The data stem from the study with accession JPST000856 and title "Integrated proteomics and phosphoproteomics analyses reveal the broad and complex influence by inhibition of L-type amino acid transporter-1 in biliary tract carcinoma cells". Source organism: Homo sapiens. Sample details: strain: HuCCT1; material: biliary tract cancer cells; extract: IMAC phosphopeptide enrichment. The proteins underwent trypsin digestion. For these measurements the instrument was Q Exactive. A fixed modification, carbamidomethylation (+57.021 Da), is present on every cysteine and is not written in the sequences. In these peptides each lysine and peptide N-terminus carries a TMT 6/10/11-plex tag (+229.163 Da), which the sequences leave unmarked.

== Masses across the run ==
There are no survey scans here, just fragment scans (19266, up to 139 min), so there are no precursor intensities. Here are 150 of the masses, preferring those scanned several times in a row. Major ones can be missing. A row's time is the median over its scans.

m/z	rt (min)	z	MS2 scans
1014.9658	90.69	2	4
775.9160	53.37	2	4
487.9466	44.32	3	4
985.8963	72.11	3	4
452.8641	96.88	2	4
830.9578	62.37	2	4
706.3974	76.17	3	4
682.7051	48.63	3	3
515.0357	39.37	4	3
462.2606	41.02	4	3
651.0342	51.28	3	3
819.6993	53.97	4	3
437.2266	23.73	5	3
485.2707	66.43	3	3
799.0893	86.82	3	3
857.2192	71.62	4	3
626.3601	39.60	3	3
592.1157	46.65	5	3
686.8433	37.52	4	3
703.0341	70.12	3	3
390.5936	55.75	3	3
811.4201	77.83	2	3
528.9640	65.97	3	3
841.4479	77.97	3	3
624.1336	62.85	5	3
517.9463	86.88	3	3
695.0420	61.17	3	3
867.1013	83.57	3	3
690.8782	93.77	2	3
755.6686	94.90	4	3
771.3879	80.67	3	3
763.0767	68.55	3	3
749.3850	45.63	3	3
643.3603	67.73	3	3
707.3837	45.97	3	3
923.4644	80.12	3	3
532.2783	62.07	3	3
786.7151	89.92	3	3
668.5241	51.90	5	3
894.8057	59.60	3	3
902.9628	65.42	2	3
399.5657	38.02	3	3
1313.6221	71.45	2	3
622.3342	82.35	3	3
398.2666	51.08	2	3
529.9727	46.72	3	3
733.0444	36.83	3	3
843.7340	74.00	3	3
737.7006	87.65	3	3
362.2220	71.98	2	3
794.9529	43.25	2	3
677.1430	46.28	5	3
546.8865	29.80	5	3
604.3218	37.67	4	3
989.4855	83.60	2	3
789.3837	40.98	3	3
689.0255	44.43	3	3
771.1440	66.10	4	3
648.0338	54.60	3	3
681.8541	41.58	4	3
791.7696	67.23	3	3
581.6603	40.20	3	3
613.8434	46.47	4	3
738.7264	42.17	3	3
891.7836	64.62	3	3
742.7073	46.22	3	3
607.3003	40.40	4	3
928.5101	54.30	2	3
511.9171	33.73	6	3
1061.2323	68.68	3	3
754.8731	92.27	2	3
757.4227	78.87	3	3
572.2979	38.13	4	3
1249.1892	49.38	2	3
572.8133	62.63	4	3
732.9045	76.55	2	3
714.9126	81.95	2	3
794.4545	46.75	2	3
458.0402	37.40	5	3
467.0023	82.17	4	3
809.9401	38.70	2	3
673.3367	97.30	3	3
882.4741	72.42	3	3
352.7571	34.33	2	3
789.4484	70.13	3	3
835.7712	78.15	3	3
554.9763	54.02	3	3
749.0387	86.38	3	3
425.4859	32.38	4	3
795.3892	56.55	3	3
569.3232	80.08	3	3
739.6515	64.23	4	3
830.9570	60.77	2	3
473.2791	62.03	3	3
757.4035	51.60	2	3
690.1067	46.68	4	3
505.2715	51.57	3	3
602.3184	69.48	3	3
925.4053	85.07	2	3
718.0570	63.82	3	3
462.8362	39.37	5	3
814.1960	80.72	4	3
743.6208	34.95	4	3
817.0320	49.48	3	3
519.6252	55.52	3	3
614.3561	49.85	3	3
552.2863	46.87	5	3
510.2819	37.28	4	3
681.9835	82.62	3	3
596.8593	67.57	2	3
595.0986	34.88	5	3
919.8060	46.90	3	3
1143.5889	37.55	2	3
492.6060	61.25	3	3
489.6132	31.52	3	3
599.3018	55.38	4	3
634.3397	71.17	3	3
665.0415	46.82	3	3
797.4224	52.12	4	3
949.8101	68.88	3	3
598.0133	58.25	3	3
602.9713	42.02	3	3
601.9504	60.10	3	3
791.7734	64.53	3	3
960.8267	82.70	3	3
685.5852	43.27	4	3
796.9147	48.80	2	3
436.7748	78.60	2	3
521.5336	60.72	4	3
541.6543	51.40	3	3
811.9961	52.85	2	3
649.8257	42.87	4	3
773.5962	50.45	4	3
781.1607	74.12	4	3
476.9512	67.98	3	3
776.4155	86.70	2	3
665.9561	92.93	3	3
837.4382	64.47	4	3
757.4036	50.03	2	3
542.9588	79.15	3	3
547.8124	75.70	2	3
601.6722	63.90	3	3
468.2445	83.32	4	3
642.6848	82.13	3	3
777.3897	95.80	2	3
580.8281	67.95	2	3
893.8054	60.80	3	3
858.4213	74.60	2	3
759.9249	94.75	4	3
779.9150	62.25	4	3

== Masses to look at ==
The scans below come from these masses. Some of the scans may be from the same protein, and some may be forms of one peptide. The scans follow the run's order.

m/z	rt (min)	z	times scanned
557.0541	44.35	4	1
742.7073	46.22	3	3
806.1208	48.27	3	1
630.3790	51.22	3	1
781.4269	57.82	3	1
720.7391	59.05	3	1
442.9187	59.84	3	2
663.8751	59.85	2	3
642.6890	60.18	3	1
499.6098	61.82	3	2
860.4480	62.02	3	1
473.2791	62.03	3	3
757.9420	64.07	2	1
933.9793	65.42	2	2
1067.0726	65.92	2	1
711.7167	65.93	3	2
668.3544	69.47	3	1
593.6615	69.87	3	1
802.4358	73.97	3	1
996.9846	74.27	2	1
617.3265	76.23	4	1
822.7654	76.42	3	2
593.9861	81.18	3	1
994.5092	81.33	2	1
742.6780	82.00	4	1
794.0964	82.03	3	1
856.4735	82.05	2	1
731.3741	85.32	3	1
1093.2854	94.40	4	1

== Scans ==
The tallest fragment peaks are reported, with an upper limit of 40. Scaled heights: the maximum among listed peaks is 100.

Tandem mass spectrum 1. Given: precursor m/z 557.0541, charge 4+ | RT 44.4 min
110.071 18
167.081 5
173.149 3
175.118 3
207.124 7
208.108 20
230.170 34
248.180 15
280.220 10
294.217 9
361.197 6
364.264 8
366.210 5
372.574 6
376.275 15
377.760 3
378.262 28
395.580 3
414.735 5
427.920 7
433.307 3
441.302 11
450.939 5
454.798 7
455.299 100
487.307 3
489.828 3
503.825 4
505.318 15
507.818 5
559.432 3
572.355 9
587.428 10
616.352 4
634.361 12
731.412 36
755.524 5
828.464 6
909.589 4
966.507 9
Annotated peaks: 376.275 is y1, 505.318 is y2, 634.361 is y3, 731.412 is y4, 366.210 is y4++, 828.464 is y5, 414.735 is y5++, 587.428 is b1, 294.217 is b1++, 755.524 is b3, 378.262 is b3++, 909.589 is b5, 455.299 is b5++, 503.825 is b6++, 572.355 is b7++, 487.307 is y2-H2O, 616.352 is y3-H2O, 559.432 is a1, 110.071 is imm H, 230.170 is cleaved tag
Assignment: KPAPGPHSS[Phospho]PPEEK
Match confidence: likely, 80%
Alternatives: KPAPGPHS[Phospho]SPPEEK (unlikely, 20%)
Too few site-determining ions to place the modification firmly.
Protein: Paired amphipathic helix protein Sin3b (SIN3B, O75182)

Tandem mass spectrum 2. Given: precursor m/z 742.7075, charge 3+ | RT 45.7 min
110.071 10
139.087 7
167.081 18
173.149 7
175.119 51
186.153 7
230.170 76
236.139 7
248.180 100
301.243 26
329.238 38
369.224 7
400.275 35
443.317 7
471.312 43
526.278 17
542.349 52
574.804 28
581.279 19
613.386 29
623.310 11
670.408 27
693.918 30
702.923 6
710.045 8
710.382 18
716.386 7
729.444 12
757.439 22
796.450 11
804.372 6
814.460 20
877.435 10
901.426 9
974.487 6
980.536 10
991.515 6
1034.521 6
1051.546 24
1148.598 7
Annotated peaks: -
Assignment: none found

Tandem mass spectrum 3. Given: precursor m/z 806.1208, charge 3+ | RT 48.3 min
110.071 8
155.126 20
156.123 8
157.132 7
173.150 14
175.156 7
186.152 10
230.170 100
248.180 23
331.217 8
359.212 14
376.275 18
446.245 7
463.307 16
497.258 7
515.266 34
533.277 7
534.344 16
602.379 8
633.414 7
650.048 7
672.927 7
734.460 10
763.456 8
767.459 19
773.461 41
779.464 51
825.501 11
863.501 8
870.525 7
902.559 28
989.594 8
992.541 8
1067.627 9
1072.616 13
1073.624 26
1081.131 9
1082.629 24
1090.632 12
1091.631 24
Annotated peaks: -
Assignment: unassigned

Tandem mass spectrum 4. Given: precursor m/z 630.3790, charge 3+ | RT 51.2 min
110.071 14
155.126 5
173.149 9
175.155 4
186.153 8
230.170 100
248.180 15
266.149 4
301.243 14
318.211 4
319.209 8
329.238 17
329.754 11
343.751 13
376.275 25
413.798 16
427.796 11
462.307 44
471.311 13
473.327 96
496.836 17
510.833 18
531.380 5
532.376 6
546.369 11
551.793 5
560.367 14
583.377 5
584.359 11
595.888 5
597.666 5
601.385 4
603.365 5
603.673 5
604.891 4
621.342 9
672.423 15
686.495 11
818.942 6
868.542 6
Annotated peaks: 376.275 is y1, 473.327 is y2, 601.385 is y3, 672.423 is y4, 868.542 is y6, 329.238 is b1, 686.495 is b2, 343.751 is b2++, 427.796 is b4++, 583.377 is y3-H2O, 584.359 is y3-NH3, 462.307 is b5-H3PO4++, 510.833 is b6-H3PO4++, 560.367 is b7-H3PO4++, 595.888 is b8-H3PO4++, 301.243 is a1, 230.170 is cleaved tag
Assignment: VKPAS[Phospho]PVAQPK
Match confidence: confident, 99%
Protein: RNA-binding protein 33 (RBM33, Q96EV2)

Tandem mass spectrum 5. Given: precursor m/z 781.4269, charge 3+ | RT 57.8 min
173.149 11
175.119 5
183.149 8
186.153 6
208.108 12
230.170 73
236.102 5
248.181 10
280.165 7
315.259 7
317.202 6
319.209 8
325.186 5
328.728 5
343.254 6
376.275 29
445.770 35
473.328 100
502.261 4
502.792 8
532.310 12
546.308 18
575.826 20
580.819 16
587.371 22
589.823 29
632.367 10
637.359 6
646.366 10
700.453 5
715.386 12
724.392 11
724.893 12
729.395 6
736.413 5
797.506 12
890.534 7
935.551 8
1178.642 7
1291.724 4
Annotated peaks: 376.275 is y1, 473.328 is y2, 587.371 is y3, 700.453 is y4, 797.506 is y5, 317.202 is b1, 890.534 is b4, 445.770 is b4++, 502.792 is b5++, 546.308 is b6++, 1178.642 is b7, 589.823 is b7++, 1291.724 is b8, 646.366 is b8++, 328.728 is b2-H2O++, 580.819 is b7-H2O++, 637.359 is b8-H2O++, 724.392 is b10-H3PO4++, 325.186 is int PLN, 230.170 is cleaved tag, 724.893 is b10-H3PO4++ isotope
Assignment: SKTDNSSLSS[Phospho]PLNPK
Match confidence: probable, 85%
Alternatives: SKTDNSSLS[Phospho]SPLNPK (unlikely, 15%)
Too few site-determining ions to place the modification firmly.
Protein: Tyrosine-protein kinase BAZ1B (BAZ1B, Q9UIG0)

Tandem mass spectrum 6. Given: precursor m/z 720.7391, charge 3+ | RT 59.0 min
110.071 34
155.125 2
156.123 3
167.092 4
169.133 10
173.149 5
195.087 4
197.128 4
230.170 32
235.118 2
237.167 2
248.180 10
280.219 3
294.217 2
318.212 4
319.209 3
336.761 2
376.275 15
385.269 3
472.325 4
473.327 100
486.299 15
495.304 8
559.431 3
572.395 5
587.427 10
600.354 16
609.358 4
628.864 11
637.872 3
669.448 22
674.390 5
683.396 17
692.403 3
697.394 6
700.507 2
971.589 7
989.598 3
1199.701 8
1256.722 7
Annotated peaks: 376.275 is y1, 473.327 is y2, 237.167 is y2++, 572.395 is y3, 669.448 is y4, 587.427 is b1, 294.217 is b1++, 700.507 is b2, 385.269 is b3-H3PO4++, 971.589 is b5-H3PO4, 486.299 is b5-H3PO4++, 1199.701 is b7-H3PO4, 600.354 is b7-H3PO4++, 1256.722 is b8-H3PO4, 628.864 is b8-H3PO4++, 697.394 is b9-H3PO4++, 559.431 is a1, 167.092 is int GH-CO, 169.133 is int PV-CO, 195.087 is int GH, 197.128 is int PV, 235.118 is int HP, 110.071 is imm H, 230.170 is cleaved tag
Assignment: KIS[Phospho]SDLDGHPVPK
Match confidence: probable, 90%
Alternatives: KISS[Phospho]DLDGHPVPK (unlikely, 10%)
Too few site-determining ions to place the modification firmly.
Protein: Transketolase (TKT, P29401)

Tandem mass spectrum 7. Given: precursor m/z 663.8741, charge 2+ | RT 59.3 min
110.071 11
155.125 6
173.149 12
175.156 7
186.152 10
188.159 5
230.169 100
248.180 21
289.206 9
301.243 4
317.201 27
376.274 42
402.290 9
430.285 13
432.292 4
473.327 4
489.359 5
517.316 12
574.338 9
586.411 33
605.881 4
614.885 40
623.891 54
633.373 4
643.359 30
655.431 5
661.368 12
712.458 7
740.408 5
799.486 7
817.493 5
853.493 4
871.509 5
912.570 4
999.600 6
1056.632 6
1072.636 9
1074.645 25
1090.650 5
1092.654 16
Annotated peaks: 376.274 is y1, 489.359 is y2, 586.411 is y3, 317.201 is b1, 430.285 is b2, 517.316 is b3, 574.338 is b4, 655.431 is y4-H3PO4, 712.458 is y5-H3PO4, 799.486 is y6-H3PO4, 912.570 is y7-H3PO4, 643.359 is b5-H3PO4, 740.408 is b6-H3PO4, 853.493 is b7-H3PO4, 289.206 is a1, 402.290 is a2, 614.885 is precursor-H3PO4++, 230.169 is cleaved tag
Assignment: SLSGS[Phospho]PLK
Match confidence: confident, 99%
Protein: Tyrosine-protein kinase BAZ1B (BAZ1B, Q9UIG0)

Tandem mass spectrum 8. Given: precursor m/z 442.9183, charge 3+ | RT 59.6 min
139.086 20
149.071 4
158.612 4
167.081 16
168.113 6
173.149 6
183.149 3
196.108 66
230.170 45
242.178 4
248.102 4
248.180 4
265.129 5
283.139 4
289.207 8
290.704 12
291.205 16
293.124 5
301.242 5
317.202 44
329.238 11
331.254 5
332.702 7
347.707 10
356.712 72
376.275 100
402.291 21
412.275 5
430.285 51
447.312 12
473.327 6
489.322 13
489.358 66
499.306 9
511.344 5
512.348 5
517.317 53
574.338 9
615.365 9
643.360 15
The same neutral mass as scan 7, in a different charge state and at about the same time. Recurring here: that scan's b1, b2, b3, b4, y1 and y2.
Annotated peaks: 376.275 is y1, 489.358 is y2, 317.202 is b1, 430.285 is b2, 517.317 is b3, 574.338 is b4, 412.275 is b2-H2O, 499.306 is b3-H2O, 643.360 is b5-H3PO4, 289.207 is a1, 402.291 is a2, 489.322 is a3, 230.170 is cleaved tag
Assignment: SLSGS[Phospho]PLK
Match confidence: confident, 99%
Protein: Tyrosine-protein kinase BAZ1B (BAZ1B, Q9UIG0)

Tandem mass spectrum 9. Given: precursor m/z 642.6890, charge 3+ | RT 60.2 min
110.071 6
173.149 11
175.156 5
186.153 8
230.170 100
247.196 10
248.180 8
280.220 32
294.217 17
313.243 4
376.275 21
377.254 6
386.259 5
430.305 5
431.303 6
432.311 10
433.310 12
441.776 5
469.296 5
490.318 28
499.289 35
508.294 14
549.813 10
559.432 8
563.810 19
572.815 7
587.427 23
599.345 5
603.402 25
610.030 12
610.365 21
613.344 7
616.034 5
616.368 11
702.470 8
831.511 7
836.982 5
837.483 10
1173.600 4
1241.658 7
Annotated peaks: 376.275 is y1, 490.318 is y2, 603.402 is y3, 702.470 is y4, 831.511 is y5, 587.427 is b1, 294.217 is b1++, 1241.658 is y9-H3PO4, 377.254 is b3-H3PO4++, 441.776 is b4-H3PO4++, 499.289 is b5-H3PO4++, 563.810 is b6-H3PO4++, 613.344 is b7-H3PO4++, 559.432 is a1, 610.030 is precursor-H3PO4+++, 230.170 is cleaved tag, 610.365 is precursor-H3PO4+++ isotope
Assignment: KPS[Phospho]EDEVLNK
Match confidence: confident, 99%
Protein: EH domain-binding protein 1 (EHBP1, Q8NDI1)

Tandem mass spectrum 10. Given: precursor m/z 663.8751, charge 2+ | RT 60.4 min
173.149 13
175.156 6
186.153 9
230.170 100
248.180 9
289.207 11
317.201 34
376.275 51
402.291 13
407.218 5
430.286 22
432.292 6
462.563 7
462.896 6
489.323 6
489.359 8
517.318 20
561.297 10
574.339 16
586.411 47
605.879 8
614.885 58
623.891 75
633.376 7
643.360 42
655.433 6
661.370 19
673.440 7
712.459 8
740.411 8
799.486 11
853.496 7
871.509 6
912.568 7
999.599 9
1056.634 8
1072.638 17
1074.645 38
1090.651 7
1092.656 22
Same precursor as scan 7. The peaks in common include scan 7's b1, b2, b3, b4, y1, y2 and y3.
Annotated peaks: 376.275 is y1, 489.359 is y2, 586.411 is y3, 317.201 is b1, 430.286 is b2, 517.318 is b3, 574.339 is b4, 655.433 is y4-H3PO4, 712.459 is y5-H3PO4, 799.486 is y6-H3PO4, 912.568 is y7-H3PO4, 643.360 is b5-H3PO4, 740.411 is b6-H3PO4, 853.496 is b7-H3PO4, 289.207 is a1, 402.291 is a2, 489.323 is a3, 614.885 is precursor-H3PO4++, 230.170 is cleaved tag
Assignment: SLSGS[Phospho]PLK
Match confidence: confident, 99%
Protein: Tyrosine-protein kinase BAZ1B (BAZ1B, Q9UIG0)

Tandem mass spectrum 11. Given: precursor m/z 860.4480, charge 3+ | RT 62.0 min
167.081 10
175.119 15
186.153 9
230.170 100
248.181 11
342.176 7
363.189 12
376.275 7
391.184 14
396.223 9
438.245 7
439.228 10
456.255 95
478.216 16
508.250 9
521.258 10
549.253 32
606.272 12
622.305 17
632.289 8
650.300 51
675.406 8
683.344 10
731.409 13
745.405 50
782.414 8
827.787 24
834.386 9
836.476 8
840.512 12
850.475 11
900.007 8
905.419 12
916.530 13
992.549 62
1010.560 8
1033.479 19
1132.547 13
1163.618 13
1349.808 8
Annotated peaks: 175.119 is y1, 456.255 is y4, 342.176 is y3-NH3, 438.245 is y4-H2O, 439.228 is y4-NH3, 683.344 is y7-H3PO4, 782.414 is y8-H3PO4, 992.549 is y10-H3PO4, 1349.808 is y11-H3PO4, 675.406 is y11-H3PO4++, 916.530 is y16-H3PO4++, 840.512 is int PSAQVK, 230.170 is cleaved tag
Assignment: CSATPSAQVKPIVSAS[Phospho]PPSR with an M+1 precursor
Match confidence: likely, 70%
Alternatives: CSATPSAQVKPIVS[Phospho]ASPPSR with an M+1 precursor (unlikely, 10%)
Too few site-determining ions to place the modification firmly.
Protein: RNA-binding protein 33 (RBM33, Q96EV2), if the peptide is right

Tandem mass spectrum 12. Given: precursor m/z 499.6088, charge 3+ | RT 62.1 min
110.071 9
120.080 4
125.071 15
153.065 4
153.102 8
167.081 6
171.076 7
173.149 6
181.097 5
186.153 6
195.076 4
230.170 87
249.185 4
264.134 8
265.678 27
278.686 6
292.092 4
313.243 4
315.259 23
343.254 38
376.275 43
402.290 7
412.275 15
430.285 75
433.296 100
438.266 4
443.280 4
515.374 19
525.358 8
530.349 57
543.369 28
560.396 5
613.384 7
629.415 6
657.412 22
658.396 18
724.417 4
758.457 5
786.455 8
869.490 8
Annotated peaks: -
Assignment: no confident match

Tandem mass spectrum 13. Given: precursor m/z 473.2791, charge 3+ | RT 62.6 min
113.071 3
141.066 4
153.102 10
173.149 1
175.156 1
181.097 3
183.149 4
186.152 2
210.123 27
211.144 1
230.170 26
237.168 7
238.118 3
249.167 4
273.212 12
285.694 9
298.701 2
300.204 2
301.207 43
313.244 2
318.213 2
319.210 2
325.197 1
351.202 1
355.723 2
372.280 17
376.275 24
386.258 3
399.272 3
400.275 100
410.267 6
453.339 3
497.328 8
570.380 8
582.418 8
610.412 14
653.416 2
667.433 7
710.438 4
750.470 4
Annotated peaks: 376.275 is y1, 237.168 is y2++, 570.380 is y3, 285.694 is y3++, 301.207 is b1, 400.275 is b2, 497.328 is b3, 610.412 is b4, 667.433 is b5, 653.416 is y4-H3PO4, 710.438 is y5-H3PO4, 355.723 is y5-H3PO4++, 750.470 is b6-H3PO4, 273.212 is a1, 372.280 is a2, 582.418 is a4, 183.149 is int PI-CO, 211.144 is int PI, 230.170 is cleaved tag
Assignment: AVPIGT[Phospho]PPK
Match confidence: confident, 99%
Protein: Isoform 4 of Protein PAT1 homolog 1 (PATL1, Q86TB9-4) (or a close relative)

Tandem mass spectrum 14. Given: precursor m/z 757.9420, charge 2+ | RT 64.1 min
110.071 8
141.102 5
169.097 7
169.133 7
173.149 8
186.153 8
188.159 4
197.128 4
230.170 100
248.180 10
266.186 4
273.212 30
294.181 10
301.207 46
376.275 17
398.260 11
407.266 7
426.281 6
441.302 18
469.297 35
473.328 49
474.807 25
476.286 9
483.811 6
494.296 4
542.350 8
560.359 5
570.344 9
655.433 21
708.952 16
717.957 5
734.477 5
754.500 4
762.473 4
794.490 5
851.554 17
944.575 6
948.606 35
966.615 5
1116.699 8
Annotated peaks: 376.275 is y1, 473.328 is y2, 301.207 is b1, 398.260 is b2, 469.297 is b3, 762.473 is b6, 542.350 is y3-H3PO4, 655.433 is y4-H3PO4, 754.500 is y5-H3PO4, 851.554 is y6-H3PO4, 426.281 is y6-H3PO4++, 948.606 is y7-H3PO4, 474.807 is y7-H3PO4++, 1116.699 is y9-H3PO4, 944.575 is b8-H3PO4, 273.212 is a1, 441.302 is a3, 734.477 is a6, 708.952 is precursor-H3PO4++, 141.102 is int PA-CO, 169.097 is int PA, 169.133 is int PV-CO, 197.128 is int PV, 294.181 is int PPV, 407.266 is int PPVL, 230.170 is cleaved tag
Assignment: APAPPVLS[Phospho]PK
Match confidence: confident, 99%
Protein: EH domain-binding protein 1 (EHBP1, Q8NDI1)

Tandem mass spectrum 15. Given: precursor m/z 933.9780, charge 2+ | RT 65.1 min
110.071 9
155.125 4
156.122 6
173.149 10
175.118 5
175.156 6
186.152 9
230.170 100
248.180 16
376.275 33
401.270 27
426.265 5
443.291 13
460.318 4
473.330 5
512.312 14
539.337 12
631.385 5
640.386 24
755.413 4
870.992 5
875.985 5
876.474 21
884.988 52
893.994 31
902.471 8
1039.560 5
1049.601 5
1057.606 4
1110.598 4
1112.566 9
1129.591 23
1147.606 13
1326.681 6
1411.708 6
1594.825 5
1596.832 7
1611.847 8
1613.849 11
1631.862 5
Annotated peaks: -
Assignment: unassigned

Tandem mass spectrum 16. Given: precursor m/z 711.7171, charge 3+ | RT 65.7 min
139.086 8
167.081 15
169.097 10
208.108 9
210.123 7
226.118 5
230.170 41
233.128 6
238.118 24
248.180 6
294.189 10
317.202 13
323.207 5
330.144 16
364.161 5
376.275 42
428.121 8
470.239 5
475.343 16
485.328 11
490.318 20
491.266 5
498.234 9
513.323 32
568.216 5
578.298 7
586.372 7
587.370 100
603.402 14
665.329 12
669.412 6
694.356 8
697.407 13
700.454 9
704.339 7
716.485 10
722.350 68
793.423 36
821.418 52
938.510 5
Annotated peaks: 376.275 is y1, 475.343 is y2, 603.402 is y3, 716.485 is y4, 317.202 is b1, 513.323 is b3, 697.407 is b5, 938.510 is b8, 586.372 is y3-NH3, 485.328 is a3, 669.412 is a5, 230.170 is cleaved tag
Assignment: SPVPSPGSSS[Phospho]PQLQVK
Match confidence: likely, 80%
Alternatives: SPVPSPGSS[Phospho]SPQLQVK (unlikely, 15%)
Too few site-determining ions to place the modification firmly.
Protein: MICAL-like protein 1 (MICALL1, Q8N3F8)

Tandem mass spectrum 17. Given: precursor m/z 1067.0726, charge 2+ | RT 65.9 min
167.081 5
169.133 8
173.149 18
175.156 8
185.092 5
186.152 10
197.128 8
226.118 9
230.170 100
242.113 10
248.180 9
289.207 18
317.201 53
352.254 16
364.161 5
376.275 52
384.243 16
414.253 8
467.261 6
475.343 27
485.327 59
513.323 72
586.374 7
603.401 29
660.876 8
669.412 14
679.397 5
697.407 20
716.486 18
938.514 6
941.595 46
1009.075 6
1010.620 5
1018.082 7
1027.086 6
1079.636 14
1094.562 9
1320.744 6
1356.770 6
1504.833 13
Annotated peaks: 376.275 is y1, 475.343 is y2, 603.401 is y3, 716.486 is y4, 941.595 is y6, 317.201 is b1, 414.253 is b2, 513.323 is b3, 697.407 is b5, 938.514 is b8, 586.374 is y3-NH3, 1010.620 is y7-H3PO4, 679.397 is b5-H2O, 1094.562 is b10-H3PO4, 289.207 is a1, 485.327 is a3, 669.412 is a5, 1018.082 is precursor-H3PO4++, 167.081 is int PS-H2O, 169.133 is int PV-CO, 185.092 is int PS, 197.128 is int PV, 226.118 is int PQ, 242.113 is int SPG, 467.261 is int PQLQ, 230.170 is cleaved tag
Assignment: SPVPSPGSSS[Phospho]PQLQVK
Match confidence: probable, 95%
Protein: MICAL-like protein 1 (MICALL1, Q8N3F8)

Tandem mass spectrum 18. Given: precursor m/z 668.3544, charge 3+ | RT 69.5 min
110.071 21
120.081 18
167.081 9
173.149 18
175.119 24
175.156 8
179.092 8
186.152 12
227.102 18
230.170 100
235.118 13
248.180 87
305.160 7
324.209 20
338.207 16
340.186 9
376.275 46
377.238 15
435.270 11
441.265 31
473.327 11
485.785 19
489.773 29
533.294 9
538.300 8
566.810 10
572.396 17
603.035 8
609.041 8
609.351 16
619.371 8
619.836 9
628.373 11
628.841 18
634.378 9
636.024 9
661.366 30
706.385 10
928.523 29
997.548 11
Annotated peaks: 376.275 is y1, 572.396 is y3, 377.238 is b1, 634.378 is b4, 435.270 is b6-H2O++, 485.785 is b7-H3PO4++, 120.081 is imm F, 230.170 is cleaved tag
Assignment: FIGSPRT[Phospho]PVS[Phospho]PVK
Match confidence: likely, 80%
Alternatives: FIGS[Phospho]PRTPVS[Phospho]PVK (unlikely, 10%)
Too few site-determining ions to place the modification firmly.
Protein: Ribosomal protein S6 kinase beta-1 (RPS6KB1, P23443)

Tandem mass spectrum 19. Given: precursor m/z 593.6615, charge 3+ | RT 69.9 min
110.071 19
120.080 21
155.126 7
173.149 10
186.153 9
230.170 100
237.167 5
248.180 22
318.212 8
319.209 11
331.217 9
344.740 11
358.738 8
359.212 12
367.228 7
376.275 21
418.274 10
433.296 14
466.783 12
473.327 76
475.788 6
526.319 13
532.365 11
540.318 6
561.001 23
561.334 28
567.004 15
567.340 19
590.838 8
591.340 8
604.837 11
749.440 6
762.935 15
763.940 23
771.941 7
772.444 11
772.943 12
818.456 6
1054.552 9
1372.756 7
Annotated peaks: 376.275 is y1, 473.327 is y2, 237.167 is y2++, 749.440 is y4, 359.212 is b1, 358.738 is b2++, 818.456 is y5-H3PO4, 466.783 is b4-H3PO4++, 540.318 is b5-H3PO4++, 604.837 is b6-H3PO4++, 331.217 is a1, 561.001 is precursor-H3PO4+++, 120.080 is imm F, 230.170 is cleaved tag, 561.334 is precursor-H3PO4+++ isotope
Assignment: EKFS[Phospho]FEPK
Match confidence: confident, 99%
Protein: Ribosomal protein S6 kinase beta-1 (RPS6KB1, P23443)

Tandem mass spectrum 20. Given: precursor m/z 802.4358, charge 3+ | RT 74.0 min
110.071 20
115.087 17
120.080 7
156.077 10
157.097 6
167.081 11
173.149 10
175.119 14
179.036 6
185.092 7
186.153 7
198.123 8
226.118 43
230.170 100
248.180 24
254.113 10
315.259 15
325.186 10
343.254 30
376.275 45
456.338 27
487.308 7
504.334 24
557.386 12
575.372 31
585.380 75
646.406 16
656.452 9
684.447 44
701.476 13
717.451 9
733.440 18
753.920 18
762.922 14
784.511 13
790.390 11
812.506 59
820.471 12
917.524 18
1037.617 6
Annotated peaks: 376.275 is y1, 504.334 is y2, 575.372 is y3, 646.406 is y4, 733.440 is y5, 820.471 is y6, 917.524 is y7, 343.254 is b1, 456.338 is b2, 585.380 is b3, 684.447 is b4, 812.506 is b5, 1037.617 is b7, 487.308 is y2-NH3, 315.259 is a1, 557.386 is a3, 656.452 is a4, 784.511 is a5, 157.097 is int PS-CO, 167.081 is int PS-H2O, 185.092 is int PS, 198.123 is int QP-CO, 226.118 is int QP, 325.186 is int VQP, 230.170 is cleaved tag
Assignment: LLEVQPQVANS[Phospho]PSSAAQK
Match confidence: confident, 99%
Protein: EH domain-binding protein 1 (EHBP1, Q8NDI1)

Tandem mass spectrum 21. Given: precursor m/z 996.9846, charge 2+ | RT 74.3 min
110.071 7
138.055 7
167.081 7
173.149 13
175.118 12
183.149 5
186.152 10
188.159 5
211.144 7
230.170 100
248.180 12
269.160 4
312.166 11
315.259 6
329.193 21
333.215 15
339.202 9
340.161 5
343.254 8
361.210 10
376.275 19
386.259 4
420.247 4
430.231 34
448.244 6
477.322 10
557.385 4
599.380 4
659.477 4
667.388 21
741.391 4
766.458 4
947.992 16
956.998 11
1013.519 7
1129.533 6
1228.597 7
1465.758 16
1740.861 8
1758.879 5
Annotated peaks: 175.118 is y1, 329.193 is y3, 667.388 is y6, 766.458 is y7, 1013.519 is y9, 1465.758 is y13, 361.210 is b1, 312.166 is y3-NH3, 430.231 is b2-H3PO4, 1129.533 is b8-H3PO4, 1228.597 is b9-H3PO4, 333.215 is a1, 947.992 is precursor-H3PO4++, 339.202 is int PLQ, 340.161 is int PNQ, 230.170 is cleaved tag
Assignment: MS[Phospho]PNQLCSVPLQPGR
Match confidence: confident, 99%
Protein: Isoform 4 of Protein PAT1 homolog 1 (PATL1, Q86TB9-4)

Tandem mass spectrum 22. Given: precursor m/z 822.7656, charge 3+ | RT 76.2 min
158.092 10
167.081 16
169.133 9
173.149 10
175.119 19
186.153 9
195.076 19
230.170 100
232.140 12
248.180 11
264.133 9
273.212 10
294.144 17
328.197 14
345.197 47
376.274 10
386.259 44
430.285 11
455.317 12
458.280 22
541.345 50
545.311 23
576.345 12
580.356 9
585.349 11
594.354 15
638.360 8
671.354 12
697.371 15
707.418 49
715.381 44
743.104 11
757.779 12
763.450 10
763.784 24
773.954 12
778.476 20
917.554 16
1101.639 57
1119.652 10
Annotated peaks: 175.119 is y1, 232.140 is y2, 541.345 is y5, 345.197 is b1, 458.280 is b2, 545.311 is b3, 158.092 is y1-NH3, 328.197 is y3-NH3, 707.418 is y7-H3PO4, 917.554 is y9-H3PO4, 1101.639 is y11-H3PO4, 778.476 is y13-H3PO4++, 715.381 is b5-H3PO4, 585.349 is b7-H3PO4++, 430.285 is a2, 455.317 is int PK, 230.170 is cleaved tag
Assignment: DLSTS[Phospho]PKPSPIPS[Phospho]PVLGR
Match confidence: probable, 85%
Alternatives: DLST[Phospho]SPKPSPIPS[Phospho]PVLGR (unlikely, 10%)
Too few site-determining ions to place the modification firmly.
Protein: EH domain-binding protein 1 (EHBP1, Q8NDI1)

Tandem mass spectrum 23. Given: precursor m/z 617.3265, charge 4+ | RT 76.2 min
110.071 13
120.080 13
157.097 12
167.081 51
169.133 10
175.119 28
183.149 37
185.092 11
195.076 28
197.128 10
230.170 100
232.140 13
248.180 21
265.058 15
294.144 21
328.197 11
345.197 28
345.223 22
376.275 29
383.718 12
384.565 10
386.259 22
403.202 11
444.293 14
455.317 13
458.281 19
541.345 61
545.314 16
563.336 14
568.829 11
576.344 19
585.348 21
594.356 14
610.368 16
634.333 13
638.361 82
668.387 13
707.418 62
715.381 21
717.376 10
The same neutral mass as scan 22, in a different charge state and at about the same time. Shared peaks include scan 22's b1, b2, b3, y1, y2 and y5.
Annotated peaks: 175.119 is y1, 232.140 is y2, 345.223 is y3, 444.293 is y4, 541.345 is y5, 403.202 is y7++, 345.197 is b1, 458.281 is b2, 545.314 is b3, 634.333 is b7++, 328.197 is y3-NH3, 610.368 is y6-H3PO4, 707.418 is y7-H3PO4, 715.381 is b5-H3PO4, 585.348 is b7-H3PO4++, 717.376 is b9-H2O++, 230.170 is cleaved tag
Assignment: DLSTS[Phospho]PKPSPIPS[Phospho]PVLGR
Match confidence: likely, 65%
Alternatives: DLSTSPKPS[Phospho]PIPS[Phospho]PVLGR (unlikely, 20%); DLST[Phospho]SPKPSPIPS[Phospho]PVLGR (unlikely, 10%)
Too few site-determining ions to place the modification firmly.
Protein: EH domain-binding protein 1 (EHBP1, Q8NDI1)

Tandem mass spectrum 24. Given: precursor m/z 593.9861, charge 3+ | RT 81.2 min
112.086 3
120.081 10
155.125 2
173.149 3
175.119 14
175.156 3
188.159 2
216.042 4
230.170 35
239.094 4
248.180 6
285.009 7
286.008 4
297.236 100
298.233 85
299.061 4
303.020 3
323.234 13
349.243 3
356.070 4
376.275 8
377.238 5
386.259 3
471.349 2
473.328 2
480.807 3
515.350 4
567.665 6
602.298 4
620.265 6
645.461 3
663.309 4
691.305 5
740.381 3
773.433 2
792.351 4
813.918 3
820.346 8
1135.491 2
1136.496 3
Annotated peaks: 175.119 is y1, 645.461 is y3, 323.234 is y3++, 480.807 is y6++, 377.238 is b1, 620.265 is b2, 691.305 is b3, 820.346 is b4, 1135.491 is b7, 515.350 is y2-NH3, 349.243 is a1, 663.309 is a3, 792.351 is a4, 112.086 is imm R-NH3, 120.081 is imm F, 216.042 is imm Y(ph), 230.170 is cleaved tag, 1136.496 is b7 isotope
Assignment: FY[Phospho]AELSDLKR
Match confidence: confident, 99%
Protein: EH domain-binding protein 1 (EHBP1, Q8NDI1)

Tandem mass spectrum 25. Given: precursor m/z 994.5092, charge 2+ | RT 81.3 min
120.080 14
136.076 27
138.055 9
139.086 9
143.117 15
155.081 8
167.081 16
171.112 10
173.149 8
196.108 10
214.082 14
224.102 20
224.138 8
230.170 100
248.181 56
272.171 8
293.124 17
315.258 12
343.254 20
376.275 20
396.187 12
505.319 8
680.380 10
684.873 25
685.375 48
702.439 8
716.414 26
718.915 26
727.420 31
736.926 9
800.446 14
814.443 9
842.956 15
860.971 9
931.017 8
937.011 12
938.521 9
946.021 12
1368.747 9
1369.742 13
Annotated peaks: -
Assignment: unknown

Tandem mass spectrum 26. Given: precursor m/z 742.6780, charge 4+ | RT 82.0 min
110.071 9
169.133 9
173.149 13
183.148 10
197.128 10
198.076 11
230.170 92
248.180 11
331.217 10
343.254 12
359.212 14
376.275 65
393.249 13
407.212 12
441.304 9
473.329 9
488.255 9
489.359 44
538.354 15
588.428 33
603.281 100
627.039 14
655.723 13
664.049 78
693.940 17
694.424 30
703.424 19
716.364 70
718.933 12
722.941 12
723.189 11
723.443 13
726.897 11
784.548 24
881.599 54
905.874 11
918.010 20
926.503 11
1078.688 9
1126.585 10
Annotated peaks: -
Assignment: not identified

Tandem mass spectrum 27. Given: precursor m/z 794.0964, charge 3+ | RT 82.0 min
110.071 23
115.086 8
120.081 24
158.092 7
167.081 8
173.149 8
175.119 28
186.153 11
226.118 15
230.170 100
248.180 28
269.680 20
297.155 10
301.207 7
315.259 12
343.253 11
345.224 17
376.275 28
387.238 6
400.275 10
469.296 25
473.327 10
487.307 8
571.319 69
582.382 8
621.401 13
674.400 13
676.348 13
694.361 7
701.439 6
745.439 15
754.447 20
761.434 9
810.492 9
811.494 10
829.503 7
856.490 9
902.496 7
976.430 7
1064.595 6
Annotated peaks: 175.119 is y1, 345.224 is y3, 571.319 is y5, 343.253 is b1, 400.275 is b2, 158.092 is y1-NH3, 469.296 is b3-H3PO4, 582.382 is b4-H3PO4, 810.492 is b6-H3PO4, 315.259 is a1, 230.170 is cleaved tag, 811.494 is b6-H3PO4 isotope
Assignment: IGS[Phospho]LIDVNQSKDPEGLR with an M+1 precursor
Match confidence: likely, 80%
Protein: Protein mago nashi homolog 2 (MAGOHB, Q96A72) (or a close relative), if the peptide is right

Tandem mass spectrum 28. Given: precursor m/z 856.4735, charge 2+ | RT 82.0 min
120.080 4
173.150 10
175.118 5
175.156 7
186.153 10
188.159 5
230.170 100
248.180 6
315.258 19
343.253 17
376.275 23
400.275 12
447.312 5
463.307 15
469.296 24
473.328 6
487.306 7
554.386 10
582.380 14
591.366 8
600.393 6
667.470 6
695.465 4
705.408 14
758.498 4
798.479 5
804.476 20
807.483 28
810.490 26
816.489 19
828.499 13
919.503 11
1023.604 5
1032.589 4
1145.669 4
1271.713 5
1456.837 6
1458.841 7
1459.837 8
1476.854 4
Annotated peaks: 376.275 is y1, 463.307 is y2, 591.366 is y3, 705.408 is y4, 804.476 is y5, 919.503 is y6, 1032.589 is y7, 1145.669 is y8, 343.253 is b1, 400.275 is b2, 1271.713 is y10-H3PO4, 469.296 is b3-H3PO4, 582.380 is b4-H3PO4, 695.465 is b5-H3PO4, 810.490 is b6-H3PO4, 1023.604 is b8-H3PO4, 315.258 is a1, 807.483 is precursor-H3PO4++, 230.170 is cleaved tag
Assignment: IGS[Phospho]LIDVNQSK
Match confidence: confident, 99%
Protein: Protein mago nashi homolog 2 (MAGOHB, Q96A72) (or a close relative)

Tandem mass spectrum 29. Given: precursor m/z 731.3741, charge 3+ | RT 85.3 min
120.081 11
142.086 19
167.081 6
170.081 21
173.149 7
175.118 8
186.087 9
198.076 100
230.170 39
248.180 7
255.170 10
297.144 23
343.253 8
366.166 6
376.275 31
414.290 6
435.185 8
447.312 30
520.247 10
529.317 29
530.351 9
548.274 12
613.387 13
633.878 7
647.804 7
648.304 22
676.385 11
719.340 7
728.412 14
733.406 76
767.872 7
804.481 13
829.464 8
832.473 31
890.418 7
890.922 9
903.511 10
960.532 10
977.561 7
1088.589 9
Annotated peaks: 376.275 is y1, 447.312 is y2, 343.253 is b1, 414.290 is b2, 529.317 is b3, 676.385 is b4, 733.406 is b5, 832.473 is b6, 903.511 is b7, 960.532 is b8, 1088.589 is b9, 530.351 is y3-CH4SO, 804.481 is a6, 120.081 is imm F, 230.170 is cleaved tag
Assignment: LADFGVAGQLT[Phospho]DTM[Oxidation]AK
Match confidence: possible, 60%
Alternatives: LADFGVAGQLTDT[Phospho]M[Oxidation]AK (possible, 40%)
Too few site-determining ions to place the modification firmly.
Protein: Serine/threonine-protein kinase 3 (STK3, Q13188) (or a close relative)

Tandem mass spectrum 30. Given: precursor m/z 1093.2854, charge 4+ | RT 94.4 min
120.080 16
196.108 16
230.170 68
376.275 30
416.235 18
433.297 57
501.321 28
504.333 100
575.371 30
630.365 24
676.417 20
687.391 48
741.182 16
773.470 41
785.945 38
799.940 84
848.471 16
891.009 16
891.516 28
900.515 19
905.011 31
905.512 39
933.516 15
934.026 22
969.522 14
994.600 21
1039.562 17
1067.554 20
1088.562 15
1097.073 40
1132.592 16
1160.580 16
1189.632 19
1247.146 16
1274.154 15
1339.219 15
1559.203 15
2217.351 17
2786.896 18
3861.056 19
Annotated peaks: 376.275 is y1, 433.297 is y2, 504.333 is y3, 575.371 is y4, 676.417 is y5, 773.470 is y6, 416.235 is b2, 630.365 is b4, 687.391 is b5, 1067.554 is b9, 799.940 is b12++, 848.471 is b13++, 905.011 is b14++, 933.516 is b15++, 1039.562 is b17++, 1097.073 is b18++, 1132.592 is b19++, 1088.562 is b18-NH3++, 501.321 is a3, 120.080 is imm F, 230.170 is cleaved tag, 905.512 is b14++ isotope, 934.026 is b15++ isotope
Assignment: EGITGPPADSSKPIGPDDAIDALSSDFTCGS[Phospho]PTAAGK
Match confidence: probable, 85%
Alternatives: EGITGPPADSSKPIGPDDAIDALSSDFT[Phospho]CGSPTAAGK (unlikely, 10%)
Too few site-determining ions to place the modification firmly.
Protein: Calpastatin (CAST, P20810)

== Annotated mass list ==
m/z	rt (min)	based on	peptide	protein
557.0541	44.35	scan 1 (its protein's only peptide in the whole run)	KPAPGPHSS[Phospho]PPEEK (site uncertain)	SIN3B (rests on one peptide)
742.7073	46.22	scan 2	not assigned	-
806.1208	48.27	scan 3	not assigned	-
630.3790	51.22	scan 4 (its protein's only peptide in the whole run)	VKPAS[Phospho]PVAQPK	RBM33 (rests on one peptide)
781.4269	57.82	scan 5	SKTDNSSLSS[Phospho]PLNPK (site uncertain)	BAZ1B
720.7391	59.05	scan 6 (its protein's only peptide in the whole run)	KIS[Phospho]SDLDGHPVPK (site uncertain)	TKT (rests on one peptide)
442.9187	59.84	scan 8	SLSGS[Phospho]PLK	BAZ1B
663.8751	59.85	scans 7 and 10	SLSGS[Phospho]PLK	BAZ1B
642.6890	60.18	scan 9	KPS[Phospho]EDEVLNK	EHBP1
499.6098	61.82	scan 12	not assigned	-
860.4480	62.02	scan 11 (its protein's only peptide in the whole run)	CSATPSAQVKPIVSAS[Phospho]PPSR with an M+1 precursor (uncertain)	RBM33, if the peptide is right (rests on one peptide)
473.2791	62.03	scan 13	AVPIGT[Phospho]PPK	PATL1 (or a close relative)
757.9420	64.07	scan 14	APAPPVLS[Phospho]PK	EHBP1
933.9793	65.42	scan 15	not assigned	-
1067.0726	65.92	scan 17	SPVPSPGSSS[Phospho]PQLQVK	MICALL1
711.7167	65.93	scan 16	SPVPSPGSSS[Phospho]PQLQVK (site uncertain)	MICALL1
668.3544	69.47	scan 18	FIGSPRT[Phospho]PVS[Phospho]PVK (site uncertain)	RPS6KB1
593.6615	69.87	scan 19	EKFS[Phospho]FEPK	RPS6KB1
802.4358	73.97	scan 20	LLEVQPQVANS[Phospho]PSSAAQK	EHBP1
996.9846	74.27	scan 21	MS[Phospho]PNQLCSVPLQPGR	PATL1
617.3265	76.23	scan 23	DLSTS[Phospho]PKPSPIPS[Phospho]PVLGR (site uncertain)	EHBP1
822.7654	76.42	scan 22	DLSTS[Phospho]PKPSPIPS[Phospho]PVLGR (site uncertain)	EHBP1
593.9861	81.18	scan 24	FY[Phospho]AELSDLKR	EHBP1
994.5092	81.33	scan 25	not assigned	-
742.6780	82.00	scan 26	not assigned	-
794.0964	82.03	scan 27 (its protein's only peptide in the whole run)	IGS[Phospho]LIDVNQSKDPEGLR with an M+1 precursor (uncertain)	MAGOHB (or a close relative), if the peptide is right (rests on one peptide)
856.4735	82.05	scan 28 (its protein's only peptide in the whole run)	IGS[Phospho]LIDVNQSK	MAGOHB (or a close relative) (rests on one peptide)
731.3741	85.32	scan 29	LADFGVAGQLT[Phospho]DTM[Oxidation]AK (site uncertain)	STK3 (or a close relative)
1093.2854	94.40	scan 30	EGITGPPADSSKPIGPDDAIDALSSDFTCGS[Phospho]PTAAGK (site uncertain)	CAST

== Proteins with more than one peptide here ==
- Scans 5, 7, 8 and 10: 2 peptides of Tyrosine-protein kinase BAZ1B (BAZ1B, Q9UIG0). These scans cover residues 321-335 and 345-352 of its 1483 residues.
- Scans 9, 14, 20, 22, 23 and 24: 5 peptides of EH domain-binding protein 1 (EHBP1, Q8NDI1). These scans cover residues 401-410, 424-441, 584-593, 954-971 and 1056-1065 of its 1231 residues.
- Scans 13 and 21: 2 peptides of Isoform 4 of Protein PAT1 homolog 1 (PATL1, Q86TB9-4). These scans cover residues 189-197 and 232-246 of its 703 residues. 1 of the peptides could also come from a close relative.
- Scans 18 and 19: 2 peptides of Ribosomal protein S6 kinase beta-1 (RPS6KB1, P23443). These scans cover residues 424-431 and 438-450 of its 525 residues.